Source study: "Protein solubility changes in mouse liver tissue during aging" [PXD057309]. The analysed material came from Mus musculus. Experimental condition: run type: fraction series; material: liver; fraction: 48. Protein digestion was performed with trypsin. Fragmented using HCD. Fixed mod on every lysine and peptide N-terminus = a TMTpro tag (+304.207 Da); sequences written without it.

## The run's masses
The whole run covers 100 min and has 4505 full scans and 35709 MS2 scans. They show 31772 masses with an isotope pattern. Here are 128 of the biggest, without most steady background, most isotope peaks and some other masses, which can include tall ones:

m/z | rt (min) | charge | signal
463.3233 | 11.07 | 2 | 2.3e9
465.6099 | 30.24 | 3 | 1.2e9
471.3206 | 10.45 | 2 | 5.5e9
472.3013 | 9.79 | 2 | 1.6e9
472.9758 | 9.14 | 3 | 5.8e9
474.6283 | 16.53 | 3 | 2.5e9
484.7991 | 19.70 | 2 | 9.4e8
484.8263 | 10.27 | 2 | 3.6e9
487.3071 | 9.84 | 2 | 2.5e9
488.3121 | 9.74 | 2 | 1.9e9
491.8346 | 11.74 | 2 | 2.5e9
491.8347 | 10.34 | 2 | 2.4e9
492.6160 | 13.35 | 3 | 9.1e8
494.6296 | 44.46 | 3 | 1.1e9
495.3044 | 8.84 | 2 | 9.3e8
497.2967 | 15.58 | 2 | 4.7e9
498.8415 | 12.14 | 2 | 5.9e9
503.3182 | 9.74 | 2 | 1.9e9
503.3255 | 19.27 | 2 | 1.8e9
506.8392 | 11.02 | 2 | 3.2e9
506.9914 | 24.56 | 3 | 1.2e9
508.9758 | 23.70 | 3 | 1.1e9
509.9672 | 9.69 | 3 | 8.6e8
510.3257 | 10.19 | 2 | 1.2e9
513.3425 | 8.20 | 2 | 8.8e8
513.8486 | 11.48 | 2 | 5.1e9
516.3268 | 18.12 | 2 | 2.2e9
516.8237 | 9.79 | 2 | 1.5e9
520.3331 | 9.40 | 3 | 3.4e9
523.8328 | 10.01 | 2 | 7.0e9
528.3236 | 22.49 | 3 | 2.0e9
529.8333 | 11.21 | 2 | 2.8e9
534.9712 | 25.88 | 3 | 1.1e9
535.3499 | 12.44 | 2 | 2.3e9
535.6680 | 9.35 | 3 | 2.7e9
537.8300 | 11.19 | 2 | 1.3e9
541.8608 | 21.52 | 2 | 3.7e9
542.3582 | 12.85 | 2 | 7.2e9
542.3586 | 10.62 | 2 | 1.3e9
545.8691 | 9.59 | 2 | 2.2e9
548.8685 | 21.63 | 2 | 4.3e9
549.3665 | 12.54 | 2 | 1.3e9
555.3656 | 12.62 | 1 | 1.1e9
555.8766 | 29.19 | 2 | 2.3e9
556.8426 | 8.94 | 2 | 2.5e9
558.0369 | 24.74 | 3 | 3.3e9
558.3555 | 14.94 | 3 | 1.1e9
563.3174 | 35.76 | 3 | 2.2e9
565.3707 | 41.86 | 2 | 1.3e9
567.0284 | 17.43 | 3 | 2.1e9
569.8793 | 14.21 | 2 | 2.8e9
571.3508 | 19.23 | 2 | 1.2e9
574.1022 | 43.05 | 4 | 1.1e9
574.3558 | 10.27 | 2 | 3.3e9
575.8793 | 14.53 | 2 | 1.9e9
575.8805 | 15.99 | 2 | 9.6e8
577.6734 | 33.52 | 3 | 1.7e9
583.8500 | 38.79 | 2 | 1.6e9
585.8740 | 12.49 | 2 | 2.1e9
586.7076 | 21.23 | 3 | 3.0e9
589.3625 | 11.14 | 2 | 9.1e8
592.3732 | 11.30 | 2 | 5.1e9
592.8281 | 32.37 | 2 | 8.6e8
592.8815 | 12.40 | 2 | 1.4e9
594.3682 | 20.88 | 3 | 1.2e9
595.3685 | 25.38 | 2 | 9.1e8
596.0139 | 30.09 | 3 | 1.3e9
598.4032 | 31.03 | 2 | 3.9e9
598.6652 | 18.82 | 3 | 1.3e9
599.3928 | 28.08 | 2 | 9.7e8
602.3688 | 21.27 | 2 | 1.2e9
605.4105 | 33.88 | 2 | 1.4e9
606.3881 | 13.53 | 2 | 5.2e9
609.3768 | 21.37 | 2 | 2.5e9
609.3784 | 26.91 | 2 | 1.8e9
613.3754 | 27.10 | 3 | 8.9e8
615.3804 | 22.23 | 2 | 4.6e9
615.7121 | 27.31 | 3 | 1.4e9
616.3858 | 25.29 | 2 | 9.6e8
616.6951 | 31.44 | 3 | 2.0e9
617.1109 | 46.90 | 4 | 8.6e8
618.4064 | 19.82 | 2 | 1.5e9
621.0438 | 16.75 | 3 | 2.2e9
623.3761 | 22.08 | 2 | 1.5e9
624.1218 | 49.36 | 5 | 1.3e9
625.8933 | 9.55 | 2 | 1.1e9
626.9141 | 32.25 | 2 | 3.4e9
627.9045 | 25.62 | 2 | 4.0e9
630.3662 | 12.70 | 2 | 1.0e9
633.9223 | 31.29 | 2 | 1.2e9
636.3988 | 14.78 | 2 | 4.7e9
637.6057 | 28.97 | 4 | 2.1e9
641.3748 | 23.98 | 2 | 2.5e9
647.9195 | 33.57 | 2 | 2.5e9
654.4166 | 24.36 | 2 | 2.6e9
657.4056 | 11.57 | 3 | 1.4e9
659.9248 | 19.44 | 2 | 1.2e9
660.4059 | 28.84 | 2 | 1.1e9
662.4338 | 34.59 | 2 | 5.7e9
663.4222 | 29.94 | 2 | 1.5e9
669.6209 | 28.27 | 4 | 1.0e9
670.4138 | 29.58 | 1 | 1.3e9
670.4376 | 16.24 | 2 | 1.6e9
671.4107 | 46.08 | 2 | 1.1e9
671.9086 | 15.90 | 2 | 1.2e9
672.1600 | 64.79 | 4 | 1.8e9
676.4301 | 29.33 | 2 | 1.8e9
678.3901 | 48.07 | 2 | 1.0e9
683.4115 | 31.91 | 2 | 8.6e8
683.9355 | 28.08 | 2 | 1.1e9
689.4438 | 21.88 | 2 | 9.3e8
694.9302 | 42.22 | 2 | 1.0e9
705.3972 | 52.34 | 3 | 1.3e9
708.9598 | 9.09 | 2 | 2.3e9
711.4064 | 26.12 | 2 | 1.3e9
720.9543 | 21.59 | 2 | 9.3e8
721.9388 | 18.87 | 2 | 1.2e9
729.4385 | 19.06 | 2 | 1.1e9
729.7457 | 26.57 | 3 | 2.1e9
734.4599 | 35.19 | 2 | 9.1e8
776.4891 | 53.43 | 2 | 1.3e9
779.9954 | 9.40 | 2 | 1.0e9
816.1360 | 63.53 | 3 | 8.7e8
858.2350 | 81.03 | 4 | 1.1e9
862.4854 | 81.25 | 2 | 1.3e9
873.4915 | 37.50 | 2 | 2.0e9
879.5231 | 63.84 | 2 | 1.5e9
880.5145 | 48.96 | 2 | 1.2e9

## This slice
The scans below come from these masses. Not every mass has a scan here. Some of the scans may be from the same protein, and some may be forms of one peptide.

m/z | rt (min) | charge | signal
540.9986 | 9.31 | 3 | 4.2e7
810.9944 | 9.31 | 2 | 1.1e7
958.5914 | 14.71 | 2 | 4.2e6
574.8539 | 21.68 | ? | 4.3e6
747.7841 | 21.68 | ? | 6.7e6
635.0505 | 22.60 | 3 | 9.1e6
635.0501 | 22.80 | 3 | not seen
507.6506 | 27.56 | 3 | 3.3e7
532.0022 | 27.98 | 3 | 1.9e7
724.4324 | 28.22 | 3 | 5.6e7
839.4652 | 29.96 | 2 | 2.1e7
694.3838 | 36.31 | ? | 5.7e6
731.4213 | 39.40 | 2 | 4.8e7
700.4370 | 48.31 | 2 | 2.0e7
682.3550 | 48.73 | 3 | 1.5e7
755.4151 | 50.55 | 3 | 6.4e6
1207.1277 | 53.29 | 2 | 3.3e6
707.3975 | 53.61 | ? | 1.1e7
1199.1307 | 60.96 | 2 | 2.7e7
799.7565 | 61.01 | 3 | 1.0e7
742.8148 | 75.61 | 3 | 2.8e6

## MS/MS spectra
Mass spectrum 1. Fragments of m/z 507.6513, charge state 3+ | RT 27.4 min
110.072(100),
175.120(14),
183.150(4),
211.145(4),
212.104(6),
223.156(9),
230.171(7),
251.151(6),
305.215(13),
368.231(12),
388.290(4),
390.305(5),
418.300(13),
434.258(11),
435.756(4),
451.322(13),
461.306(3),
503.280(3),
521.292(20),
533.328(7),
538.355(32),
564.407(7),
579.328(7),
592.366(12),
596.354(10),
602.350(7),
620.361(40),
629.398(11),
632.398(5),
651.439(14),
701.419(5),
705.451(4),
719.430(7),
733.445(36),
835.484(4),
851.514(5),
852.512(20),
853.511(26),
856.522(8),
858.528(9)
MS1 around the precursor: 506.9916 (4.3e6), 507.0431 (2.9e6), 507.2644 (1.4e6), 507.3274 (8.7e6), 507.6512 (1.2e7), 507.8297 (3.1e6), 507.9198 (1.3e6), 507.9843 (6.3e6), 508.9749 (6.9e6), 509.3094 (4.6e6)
Top candidate: ESVIHISK
Confidence: very high
Next best: n/a
Protein: Transport and Golgi organization protein 1 homolog (Mia3, Q8BI84) (or a close relative)
Fragment annotation: 110.072 imm H | 223.156 internal IH-CO | 251.151 internal IH | 305.215 whole tag | 434.258 b1 | 435.756 b5 2+ | 451.322 y1 | 503.280 b2-H2O | 521.292 b2 | 538.355 y2 | 592.366 a3 | 602.350 b3-H2O | 620.361 b3 | 651.439 y3 | 705.451 a4 | 733.445 b4

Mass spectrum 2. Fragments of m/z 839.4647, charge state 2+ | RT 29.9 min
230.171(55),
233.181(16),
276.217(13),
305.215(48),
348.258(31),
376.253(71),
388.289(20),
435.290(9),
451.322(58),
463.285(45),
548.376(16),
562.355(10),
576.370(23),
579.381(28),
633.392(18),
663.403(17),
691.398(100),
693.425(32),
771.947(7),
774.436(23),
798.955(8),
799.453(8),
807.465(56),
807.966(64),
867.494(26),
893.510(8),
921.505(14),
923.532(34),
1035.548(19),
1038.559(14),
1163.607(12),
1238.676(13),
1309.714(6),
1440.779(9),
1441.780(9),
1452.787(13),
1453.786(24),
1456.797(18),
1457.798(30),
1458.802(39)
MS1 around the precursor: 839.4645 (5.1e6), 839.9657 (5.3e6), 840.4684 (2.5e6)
Top candidate: ASLDM[Oxidation]FNQK
Confidence: very high
Next best: n/a
Protein: Hydroxymethylglutaryl-CoA synthase, mitochondrial (Hmgcs2, P54869)
Fragment annotation: 305.215 whole tag | 348.258 a1 | 376.253 b1 | 435.290 a2 | 451.322 y1 | 463.285 b2 | 548.376 a3 | 562.355 y2-NH3 | 576.370 b3 | 579.381 y2 | 663.403 a4 | 691.398 b4 | 693.425 y3 | 774.436 b5-CH4SO | 807.465 p-CH4SO 2+ | 807.966 p-CH4SO 2+ isotope | 921.505 b6-CH4SO | 923.532 y5-CH4SO | 1035.548 b7-CH4SO | 1038.559 y6-CH4SO | 1163.607 b8-CH4SO | 1238.676 y8-CH4SO

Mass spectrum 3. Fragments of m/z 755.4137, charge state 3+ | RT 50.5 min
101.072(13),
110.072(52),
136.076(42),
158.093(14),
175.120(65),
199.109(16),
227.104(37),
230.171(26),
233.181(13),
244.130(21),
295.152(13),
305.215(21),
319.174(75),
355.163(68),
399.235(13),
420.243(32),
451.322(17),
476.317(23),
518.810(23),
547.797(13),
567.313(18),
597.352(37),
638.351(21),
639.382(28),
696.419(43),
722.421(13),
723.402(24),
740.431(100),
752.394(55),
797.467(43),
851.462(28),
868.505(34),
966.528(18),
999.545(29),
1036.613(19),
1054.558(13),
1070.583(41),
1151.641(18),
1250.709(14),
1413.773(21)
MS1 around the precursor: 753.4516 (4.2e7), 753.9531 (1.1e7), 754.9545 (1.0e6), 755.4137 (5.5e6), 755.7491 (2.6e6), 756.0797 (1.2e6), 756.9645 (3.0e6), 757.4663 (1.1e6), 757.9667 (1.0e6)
Top candidate: DFANVYVDAVKDSGR
Confidence: very high
Next best: n/a
Protein: Apolipoprotein A-I (Apoa1, Q00623)
Fragment annotation: 136.076 imm Y | 158.093 y1-NH3 | 175.120 y1 | 305.215 whole tag | 319.174 y3 | 420.243 b1 | 518.810 y7 2+ | 567.313 b2 | 638.351 b3 | 752.394 b4 | 851.462 b5 | 1036.613 y7 | 1151.641 y8 | 1250.709 y9 | 1413.773 y10

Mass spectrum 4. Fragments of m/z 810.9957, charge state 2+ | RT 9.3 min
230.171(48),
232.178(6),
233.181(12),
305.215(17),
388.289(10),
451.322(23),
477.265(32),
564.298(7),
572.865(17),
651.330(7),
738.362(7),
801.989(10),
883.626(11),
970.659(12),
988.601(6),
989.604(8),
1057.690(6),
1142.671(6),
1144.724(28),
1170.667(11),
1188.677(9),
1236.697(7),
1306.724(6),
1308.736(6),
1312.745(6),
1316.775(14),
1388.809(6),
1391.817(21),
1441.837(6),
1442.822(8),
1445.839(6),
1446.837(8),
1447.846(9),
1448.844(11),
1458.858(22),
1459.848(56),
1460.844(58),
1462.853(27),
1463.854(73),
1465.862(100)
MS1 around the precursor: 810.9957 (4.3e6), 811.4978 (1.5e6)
Top candidate: GDSSSKK
Confidence: very high
Next best: n/a
Protein: Protein disulfide-isomerase A6 (Pdia6, Q922R8)
Fragment annotation: 305.215 whole tag | 451.322 y1 | 477.265 b2 | 564.298 b3 | 572.865 y5 2+ | 651.330 b4 | 738.362 b5 | 801.989 p-H2O 2+ | 883.626 y2 | 970.659 y3 | 1057.690 y4 | 1142.671 a6 | 1144.724 y5 | 1170.667 b6

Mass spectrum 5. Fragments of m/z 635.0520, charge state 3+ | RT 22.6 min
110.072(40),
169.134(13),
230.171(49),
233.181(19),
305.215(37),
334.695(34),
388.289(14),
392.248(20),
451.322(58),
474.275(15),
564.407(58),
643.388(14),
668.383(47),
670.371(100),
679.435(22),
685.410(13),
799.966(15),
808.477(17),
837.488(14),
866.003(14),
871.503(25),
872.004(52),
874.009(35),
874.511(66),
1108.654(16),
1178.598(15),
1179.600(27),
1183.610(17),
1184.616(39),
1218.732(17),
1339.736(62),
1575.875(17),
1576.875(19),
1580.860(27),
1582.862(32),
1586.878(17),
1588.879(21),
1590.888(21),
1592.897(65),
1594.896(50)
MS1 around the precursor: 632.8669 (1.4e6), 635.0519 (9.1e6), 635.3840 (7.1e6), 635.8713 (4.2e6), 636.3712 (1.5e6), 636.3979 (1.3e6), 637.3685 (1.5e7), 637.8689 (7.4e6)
Top candidate: SHRPVTLEDLK
Confidence: very high
Next best: n/a
Protein: Cytochrome P450 4V2 (Cyp4v2, Q9DBW0)
Fragment annotation: 110.072 imm H | 305.215 whole tag | 334.695 b3-NH3 2+ | 392.248 b1 | 451.322 y1 | 564.407 y2 | 668.383 b3-NH3 | 670.371 b9 2+ | 679.435 y3 | 685.410 b3 | 808.477 y4 | 1218.732 y8 | 1339.736 b9

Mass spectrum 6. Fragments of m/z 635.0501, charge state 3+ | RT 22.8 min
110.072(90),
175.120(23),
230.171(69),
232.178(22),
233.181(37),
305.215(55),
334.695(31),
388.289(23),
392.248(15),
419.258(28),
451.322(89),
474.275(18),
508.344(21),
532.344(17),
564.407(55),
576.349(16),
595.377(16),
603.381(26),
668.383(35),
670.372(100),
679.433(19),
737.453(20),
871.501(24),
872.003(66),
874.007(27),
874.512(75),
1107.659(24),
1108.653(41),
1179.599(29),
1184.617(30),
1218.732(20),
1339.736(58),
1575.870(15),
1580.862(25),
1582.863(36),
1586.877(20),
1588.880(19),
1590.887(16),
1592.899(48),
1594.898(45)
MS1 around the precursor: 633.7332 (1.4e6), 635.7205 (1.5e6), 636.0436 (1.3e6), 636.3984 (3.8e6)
The same precursor as scan 5 and at about the same time. The peaks in common include scan 5's b1, b9, b9 2+, y1, y2, y3 and y8.
Top candidate: SHRPVTLEDLK
Confidence: very high
Next best: n/a
Protein: Cytochrome P450 4V2 (Cyp4v2, Q9DBW0)
Fragment annotation: 110.072 imm H | 305.215 whole tag | 334.695 b3-NH3 2+ | 392.248 b1 | 451.322 y1 | 564.407 y2 | 668.383 b3-NH3 | 670.372 b9 2+ | 679.433 y3 | 1218.732 y8 | 1339.736 b9

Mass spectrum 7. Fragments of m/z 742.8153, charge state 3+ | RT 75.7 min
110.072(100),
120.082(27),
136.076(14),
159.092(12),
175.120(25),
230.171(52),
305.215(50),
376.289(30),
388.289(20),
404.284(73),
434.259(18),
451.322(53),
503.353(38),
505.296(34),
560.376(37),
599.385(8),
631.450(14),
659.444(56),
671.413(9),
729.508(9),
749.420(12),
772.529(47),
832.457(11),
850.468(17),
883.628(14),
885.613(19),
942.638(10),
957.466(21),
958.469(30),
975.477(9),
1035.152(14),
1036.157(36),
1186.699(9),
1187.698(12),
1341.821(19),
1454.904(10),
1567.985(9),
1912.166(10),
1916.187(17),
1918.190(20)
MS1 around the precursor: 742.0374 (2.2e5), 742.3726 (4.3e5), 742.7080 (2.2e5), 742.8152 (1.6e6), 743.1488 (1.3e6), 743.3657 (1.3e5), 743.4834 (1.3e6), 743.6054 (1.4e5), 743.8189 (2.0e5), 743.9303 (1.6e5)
Top candidate: VVGVLLGSWQKK
Confidence: very high
Next best: n/a
Protein: 26S proteasome non-ATPase regulatory subunit 7 (Psmd7, P26516)
Fragment annotation: 159.092 imm W | 305.215 whole tag | 376.289 a1 | 404.284 b1 | 451.322 y1 | 503.353 b2 | 560.376 b3 | 599.385 y4 2+ | 631.450 a4 | 659.444 b4 | 671.413 y6 2+ | 772.529 b5 | 883.628 y2 | 885.613 b6 | 942.638 b7 | 1341.821 y6 | 1454.904 y7 | 1567.985 y8

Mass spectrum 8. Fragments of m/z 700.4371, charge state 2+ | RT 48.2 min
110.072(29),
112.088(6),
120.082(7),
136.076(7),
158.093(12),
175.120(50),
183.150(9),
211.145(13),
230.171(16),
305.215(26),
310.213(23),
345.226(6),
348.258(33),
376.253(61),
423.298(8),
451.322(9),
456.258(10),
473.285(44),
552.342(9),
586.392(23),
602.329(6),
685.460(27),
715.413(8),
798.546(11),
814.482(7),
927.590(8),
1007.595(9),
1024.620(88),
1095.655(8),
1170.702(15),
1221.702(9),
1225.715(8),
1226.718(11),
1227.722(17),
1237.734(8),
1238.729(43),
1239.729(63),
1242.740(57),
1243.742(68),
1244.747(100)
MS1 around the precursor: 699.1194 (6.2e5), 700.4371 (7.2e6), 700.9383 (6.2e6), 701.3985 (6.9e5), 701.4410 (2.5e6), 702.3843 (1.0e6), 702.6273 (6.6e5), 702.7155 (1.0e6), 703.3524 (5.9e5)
Top candidate: APLVLEQGLR
Confidence: very high
Next best: n/a
Protein: Hydroxymethylglutaryl-CoA synthase, mitochondrial (Hmgcs2, P54869)
Fragment annotation: 112.088 imm R-NH3 | 158.093 y1-NH3 | 175.120 y1 | 183.150 internal PL-CO | 211.145 internal PL | 305.215 whole tag | 310.213 internal PLV | 345.226 y3 | 348.258 a1 | 376.253 b1 | 423.298 internal PLVL | 456.258 y4-NH3 | 473.285 y4 | 552.342 internal PLVLE | 586.392 b3 | 602.329 y5 | 685.460 b4 | 715.413 y6 | 798.546 b5 | 814.482 y7 | 927.590 b6 | 1007.595 y9-NH3 | 1024.620 y9

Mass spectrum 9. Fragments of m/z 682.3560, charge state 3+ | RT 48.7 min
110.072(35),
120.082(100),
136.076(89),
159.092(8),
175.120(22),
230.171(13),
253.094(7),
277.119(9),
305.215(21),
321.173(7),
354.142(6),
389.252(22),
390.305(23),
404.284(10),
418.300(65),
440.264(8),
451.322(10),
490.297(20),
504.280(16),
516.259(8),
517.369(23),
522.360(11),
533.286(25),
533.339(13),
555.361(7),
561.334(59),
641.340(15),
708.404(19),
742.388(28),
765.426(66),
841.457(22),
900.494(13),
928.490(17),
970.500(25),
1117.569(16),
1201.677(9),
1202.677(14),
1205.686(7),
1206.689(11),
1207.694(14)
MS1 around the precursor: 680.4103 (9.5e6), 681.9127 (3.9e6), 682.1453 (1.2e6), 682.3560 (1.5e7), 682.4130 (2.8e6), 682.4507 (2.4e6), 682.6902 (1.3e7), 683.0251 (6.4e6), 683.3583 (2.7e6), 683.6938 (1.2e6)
Top candidate: GAGAFGYFEVTHDITR
Confidence: very high
Next best: n/a
Protein: Catalase (Cat, P24270)
Fragment annotation: 110.072 imm H | 120.082 imm F | 136.076 imm Y | 175.120 y1 | 253.094 internal HD | 277.119 internal FE | 305.215 whole tag | 321.173 y5 2+ | 354.142 internal THD | 389.252 y3 | 490.297 b3 | 504.280 y4 | 533.339 a4 | 561.334 b4 | 641.340 y5 | 708.404 b5 | 742.388 y6 | 765.426 b6 | 841.457 y7 | 900.494 a7 | 928.490 b7 | 970.500 y8 | 1117.569 y9

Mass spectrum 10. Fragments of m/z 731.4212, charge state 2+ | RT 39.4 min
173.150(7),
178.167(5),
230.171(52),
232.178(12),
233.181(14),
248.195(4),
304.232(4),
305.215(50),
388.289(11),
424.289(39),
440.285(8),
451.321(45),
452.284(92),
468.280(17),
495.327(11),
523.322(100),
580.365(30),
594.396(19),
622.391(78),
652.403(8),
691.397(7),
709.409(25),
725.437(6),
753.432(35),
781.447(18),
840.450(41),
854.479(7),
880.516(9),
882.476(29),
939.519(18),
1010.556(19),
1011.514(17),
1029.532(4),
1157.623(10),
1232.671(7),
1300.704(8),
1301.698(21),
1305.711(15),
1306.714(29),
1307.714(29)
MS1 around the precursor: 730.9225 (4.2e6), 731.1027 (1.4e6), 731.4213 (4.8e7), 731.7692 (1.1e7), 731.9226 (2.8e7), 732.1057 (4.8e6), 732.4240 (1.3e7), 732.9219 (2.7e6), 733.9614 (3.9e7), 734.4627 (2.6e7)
Top candidate: FAVMEEK
Confidence: very high
Next best: n/a
Protein: Cytochrome P450 4V2 (Cyp4v2, Q9DBW0)
Fragment annotation: 305.215 whole tag | 424.289 a1 | 451.321 y1 | 452.284 b1 | 495.327 a2 | 523.322 b2 | 580.365 y2 | 594.396 a3 | 622.391 b3 | 691.397 y3-H2O | 709.409 y3 | 725.437 a4 | 753.432 b4 | 840.450 y4 | 854.479 a5 | 882.476 b5 | 939.519 y5 | 1010.556 y6 | 1011.514 b6

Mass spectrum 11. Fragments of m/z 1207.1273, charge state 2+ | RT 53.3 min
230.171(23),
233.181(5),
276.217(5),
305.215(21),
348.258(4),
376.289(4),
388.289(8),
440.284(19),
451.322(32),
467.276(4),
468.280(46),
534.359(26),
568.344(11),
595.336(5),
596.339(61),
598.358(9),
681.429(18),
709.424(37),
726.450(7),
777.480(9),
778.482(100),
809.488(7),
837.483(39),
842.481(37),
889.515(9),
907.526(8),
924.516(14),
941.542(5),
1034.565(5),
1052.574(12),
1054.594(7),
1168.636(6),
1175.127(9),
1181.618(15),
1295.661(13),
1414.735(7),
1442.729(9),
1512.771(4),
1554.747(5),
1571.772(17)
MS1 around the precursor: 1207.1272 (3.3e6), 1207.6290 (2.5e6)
Top candidate: YQLQSQENFEPFM[Oxidation]K
Confidence: very high
Next best: n/a
Protein: Fatty acid-binding protein, liver (Fabp1, P12710)
Fragment annotation: 305.215 whole tag | 440.284 a1 | 451.322 y1 | 468.280 b1 | 534.359 y2-CH4SO | 568.344 a2 | 596.339 b2 | 598.358 y2 | 681.429 a3 | 709.424 b3 | 778.482 y4-CH4SO | 809.488 a4 | 837.483 b4 | 842.481 y4 | 907.526 y5-CH4SO | 924.516 b5 | 1034.565 b6-H2O | 1052.574 b6 | 1054.594 y6-CH4SO | 1168.636 y7-CH4SO | 1175.127 p-CH4SO 2+ | 1181.618 b7 | 1295.661 b8 | 1414.735 a9 | 1442.729 b9 | 1512.771 y10-CH4SO | 1554.747 b10-NH3 | 1571.772 b10

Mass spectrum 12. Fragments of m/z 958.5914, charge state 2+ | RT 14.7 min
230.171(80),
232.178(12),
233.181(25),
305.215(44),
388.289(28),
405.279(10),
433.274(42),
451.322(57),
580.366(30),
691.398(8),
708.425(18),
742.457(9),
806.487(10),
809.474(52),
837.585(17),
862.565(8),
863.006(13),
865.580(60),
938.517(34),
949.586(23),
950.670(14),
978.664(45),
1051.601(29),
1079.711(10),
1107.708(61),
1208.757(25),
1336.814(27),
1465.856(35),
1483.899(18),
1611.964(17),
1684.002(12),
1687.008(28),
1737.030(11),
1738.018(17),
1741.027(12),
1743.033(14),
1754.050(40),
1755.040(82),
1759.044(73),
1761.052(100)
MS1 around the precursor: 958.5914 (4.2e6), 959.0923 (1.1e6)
Top candidate: QKLETQEK
Confidence: very high
Next best: n/a
Protein: Charged multivesicular body protein 2a (Chmp2a, Q9DB34)
Fragment annotation: 305.215 whole tag | 405.279 a1 | 433.274 b1 | 451.322 y1 | 580.366 y2 | 691.398 y3-NH3 | 708.425 y3 | 742.457 y7 2+ | 809.474 y4 | 837.585 a2 | 865.580 b2 | 938.517 y5 | 949.586 p-H2O 2+ | 950.670 a3 | 978.664 b3 | 1051.601 y6 | 1079.711 a4 | 1107.708 b4 | 1208.757 b5 | 1336.814 b6 | 1465.856 b7 | 1483.899 y7

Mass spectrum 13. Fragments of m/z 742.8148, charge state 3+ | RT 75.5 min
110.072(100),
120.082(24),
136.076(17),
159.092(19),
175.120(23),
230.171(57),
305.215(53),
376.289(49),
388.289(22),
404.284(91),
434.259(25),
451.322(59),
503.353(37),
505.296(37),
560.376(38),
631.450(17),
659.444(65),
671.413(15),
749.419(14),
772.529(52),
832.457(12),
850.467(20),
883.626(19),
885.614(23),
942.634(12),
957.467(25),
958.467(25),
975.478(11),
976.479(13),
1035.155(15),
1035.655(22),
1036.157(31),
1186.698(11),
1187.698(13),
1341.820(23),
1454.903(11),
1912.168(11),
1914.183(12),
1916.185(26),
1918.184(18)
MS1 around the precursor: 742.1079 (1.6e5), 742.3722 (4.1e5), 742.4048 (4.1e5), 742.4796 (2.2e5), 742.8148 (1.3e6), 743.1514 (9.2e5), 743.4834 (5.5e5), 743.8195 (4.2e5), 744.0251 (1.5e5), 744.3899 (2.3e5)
The same precursor as scan 7 and at about the same time. Recurring here: that scan's b5, b6, b7, y1, y2, y6, y6 2+ and y7.
Top candidate: VVGVLLGSWQKK
Confidence: very high
Next best: n/a
Protein: 26S proteasome non-ATPase regulatory subunit 7 (Psmd7, P26516)
Fragment annotation: 159.092 imm W | 305.215 whole tag | 376.289 a1 | 404.284 b1 | 451.322 y1 | 503.353 b2 | 560.376 b3 | 631.450 a4 | 659.444 b4 | 671.413 y6 2+ | 772.529 b5 | 883.626 y2 | 885.614 b6 | 942.634 b7 | 1341.820 y6 | 1454.903 y7

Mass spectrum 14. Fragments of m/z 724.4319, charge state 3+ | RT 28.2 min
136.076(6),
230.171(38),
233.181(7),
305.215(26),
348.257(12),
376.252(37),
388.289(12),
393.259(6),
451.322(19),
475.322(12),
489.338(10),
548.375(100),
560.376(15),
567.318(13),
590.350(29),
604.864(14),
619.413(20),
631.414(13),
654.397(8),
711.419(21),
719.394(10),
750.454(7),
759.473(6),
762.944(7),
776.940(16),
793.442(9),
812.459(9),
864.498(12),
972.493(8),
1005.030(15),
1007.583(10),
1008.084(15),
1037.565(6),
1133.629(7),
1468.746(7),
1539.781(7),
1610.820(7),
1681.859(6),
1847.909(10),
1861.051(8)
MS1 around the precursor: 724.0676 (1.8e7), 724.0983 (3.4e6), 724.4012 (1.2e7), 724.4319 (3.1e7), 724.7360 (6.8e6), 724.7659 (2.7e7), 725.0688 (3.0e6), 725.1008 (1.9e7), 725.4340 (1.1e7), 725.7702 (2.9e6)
Top candidate: AVDEGKVNMAPK
Confidence: very high
Next best: n/a
Protein: Transport and Golgi organization protein 1 homolog (Mia3, Q8BI84)
Fragment annotation: 305.215 whole tag | 348.257 a1 | 376.252 b1 | 451.322 y1 | 475.322 b2 | 548.375 y2 | 590.350 b3 | 604.864 b6 2+ | 619.413 y3 | 654.397 b7 2+ | 711.419 b8 2+ | 719.394 b4 | 750.454 y4 | 776.940 b9 2+ | 812.459 b10 2+ | 864.498 y5

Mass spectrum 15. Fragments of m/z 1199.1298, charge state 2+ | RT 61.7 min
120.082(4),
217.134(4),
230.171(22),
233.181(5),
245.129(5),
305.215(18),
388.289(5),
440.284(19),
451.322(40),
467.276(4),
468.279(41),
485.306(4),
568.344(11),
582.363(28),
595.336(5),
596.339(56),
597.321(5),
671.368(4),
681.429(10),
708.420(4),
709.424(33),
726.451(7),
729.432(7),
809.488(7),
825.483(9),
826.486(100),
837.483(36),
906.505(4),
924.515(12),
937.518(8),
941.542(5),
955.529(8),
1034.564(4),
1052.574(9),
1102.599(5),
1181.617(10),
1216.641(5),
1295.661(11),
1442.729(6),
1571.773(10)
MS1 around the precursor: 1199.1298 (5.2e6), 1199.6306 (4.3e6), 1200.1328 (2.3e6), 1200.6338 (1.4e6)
Relative to scan 11, the neutral mass is about 16.00 Da lighter. The peaks in common include scan 11's b4, b5, b6, b7, b8, b9, b10 and y1. Moved by the same mass: scan 11's y2 to 582.363, y4 to 826.486.
Top candidate: YQLQSQENFEPFMK
Confidence: very high
Next best: n/a
Protein: Fatty acid-binding protein, liver (Fabp1, P12710)
Fragment annotation: 120.082 imm F | 217.134 internal PF-CO | 245.129 internal PF | 305.215 whole tag | 440.284 a1 | 451.322 y1 | 468.279 b1 | 568.344 a2 | 582.363 y2 | 596.339 b2 | 681.429 a3 | 709.424 b3 | 729.432 y3 | 809.488 a4 | 826.486 y4 | 837.483 b4 | 906.505 b5-H2O | 924.515 b5 | 937.518 y5-H2O | 955.529 y5 | 1034.564 b6-H2O | 1052.574 b6 | 1102.599 y6 | 1181.617 b7 | 1216.641 y7 | 1295.661 b8 | 1442.729 b9 | 1571.773 b10

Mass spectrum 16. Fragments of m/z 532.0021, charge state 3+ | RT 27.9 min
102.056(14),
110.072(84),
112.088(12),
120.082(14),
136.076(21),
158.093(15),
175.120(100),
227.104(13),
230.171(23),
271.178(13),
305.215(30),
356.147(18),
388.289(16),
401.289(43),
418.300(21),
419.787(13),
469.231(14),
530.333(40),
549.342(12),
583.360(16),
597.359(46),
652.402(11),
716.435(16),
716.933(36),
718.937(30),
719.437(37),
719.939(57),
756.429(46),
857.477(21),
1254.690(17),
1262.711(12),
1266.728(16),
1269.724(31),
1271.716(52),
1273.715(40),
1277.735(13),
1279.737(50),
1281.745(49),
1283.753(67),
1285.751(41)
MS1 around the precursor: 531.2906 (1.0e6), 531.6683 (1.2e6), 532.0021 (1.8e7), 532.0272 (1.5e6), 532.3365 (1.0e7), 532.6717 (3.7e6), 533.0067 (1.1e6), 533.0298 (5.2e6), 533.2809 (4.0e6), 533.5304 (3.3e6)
Top candidate: KTPEELLR
Confidence: very high
Next best: n/a
Protein: Charged multivesicular body protein 2a (Chmp2a, Q9DB34)
Fragment annotation: 102.056 imm E | 112.088 imm R-NH3 | 158.093 y1-NH3 | 175.120 y1 | 271.178 y2-NH3 | 305.215 whole tag | 356.147 internal PEE | 401.289 y3 | 419.787 b2 2+ | 469.231 internal PEEL | 530.333 y4 | 597.359 b5 2+ | 756.429 y6 | 857.477 y7

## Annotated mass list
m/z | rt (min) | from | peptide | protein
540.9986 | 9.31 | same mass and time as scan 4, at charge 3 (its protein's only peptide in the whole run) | GDSSSKK | Pdia6 (rests on one peptide)
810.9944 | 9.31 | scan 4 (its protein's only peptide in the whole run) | GDSSSKK | Pdia6 (rests on one peptide)
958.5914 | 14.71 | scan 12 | QKLETQEK | Chmp2a
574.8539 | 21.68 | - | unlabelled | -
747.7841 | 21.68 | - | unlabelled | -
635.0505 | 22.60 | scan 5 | SHRPVTLEDLK | Cyp4v2
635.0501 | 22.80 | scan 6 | SHRPVTLEDLK | Cyp4v2
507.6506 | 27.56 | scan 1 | ESVIHISK | Mia3 (or a close relative)
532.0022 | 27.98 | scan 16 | KTPEELLR | Chmp2a
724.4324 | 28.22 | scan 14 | AVDEGKVNMAPK | Mia3
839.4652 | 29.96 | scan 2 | ASLDM[Oxidation]FNQK | Hmgcs2
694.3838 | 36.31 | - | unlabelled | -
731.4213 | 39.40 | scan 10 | FAVMEEK | Cyp4v2
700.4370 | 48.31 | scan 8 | APLVLEQGLR | Hmgcs2
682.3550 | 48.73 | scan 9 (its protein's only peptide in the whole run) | GAGAFGYFEVTHDITR | Cat (rests on one peptide)
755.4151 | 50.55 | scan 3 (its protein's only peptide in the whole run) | DFANVYVDAVKDSGR | Apoa1 (rests on one peptide)
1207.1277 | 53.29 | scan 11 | YQLQSQENFEPFM[Oxidation]K | Fabp1
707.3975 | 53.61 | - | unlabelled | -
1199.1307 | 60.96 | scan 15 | YQLQSQENFEPFMK | Fabp1
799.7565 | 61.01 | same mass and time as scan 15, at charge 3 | YQLQSQENFEPFMK | Fabp1
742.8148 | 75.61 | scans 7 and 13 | VVGVLLGSWQKK | Psmd7

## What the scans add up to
- Scans 1 and 14: 2 peptides of Transport and Golgi organization protein 1 homolog (Mia3, Q8BI84). These scans cover residues 515-522 and 1774-1785 of its 1930 residues. 1 of the peptides could also come from a close relative.
- Scans 2 and 8: 2 peptides of Hydroxymethylglutaryl-CoA synthase, mitochondrial (Hmgcs2, P54869). These scans cover residues 222-231 and 359-367 of its 508 residues.
- Scans 5, 6 and 10: 2 peptides of Cytochrome P450 4V2 (Cyp4v2, Q9DBW0). These scans cover residues 366-376 and 472-478 of its 525 residues.
- Scans 12 and 16: 2 peptides of Charged multivesicular body protein 2a (Chmp2a, Q9DB34). These scans cover residues 9-16 and 34-41 of its 222 residues.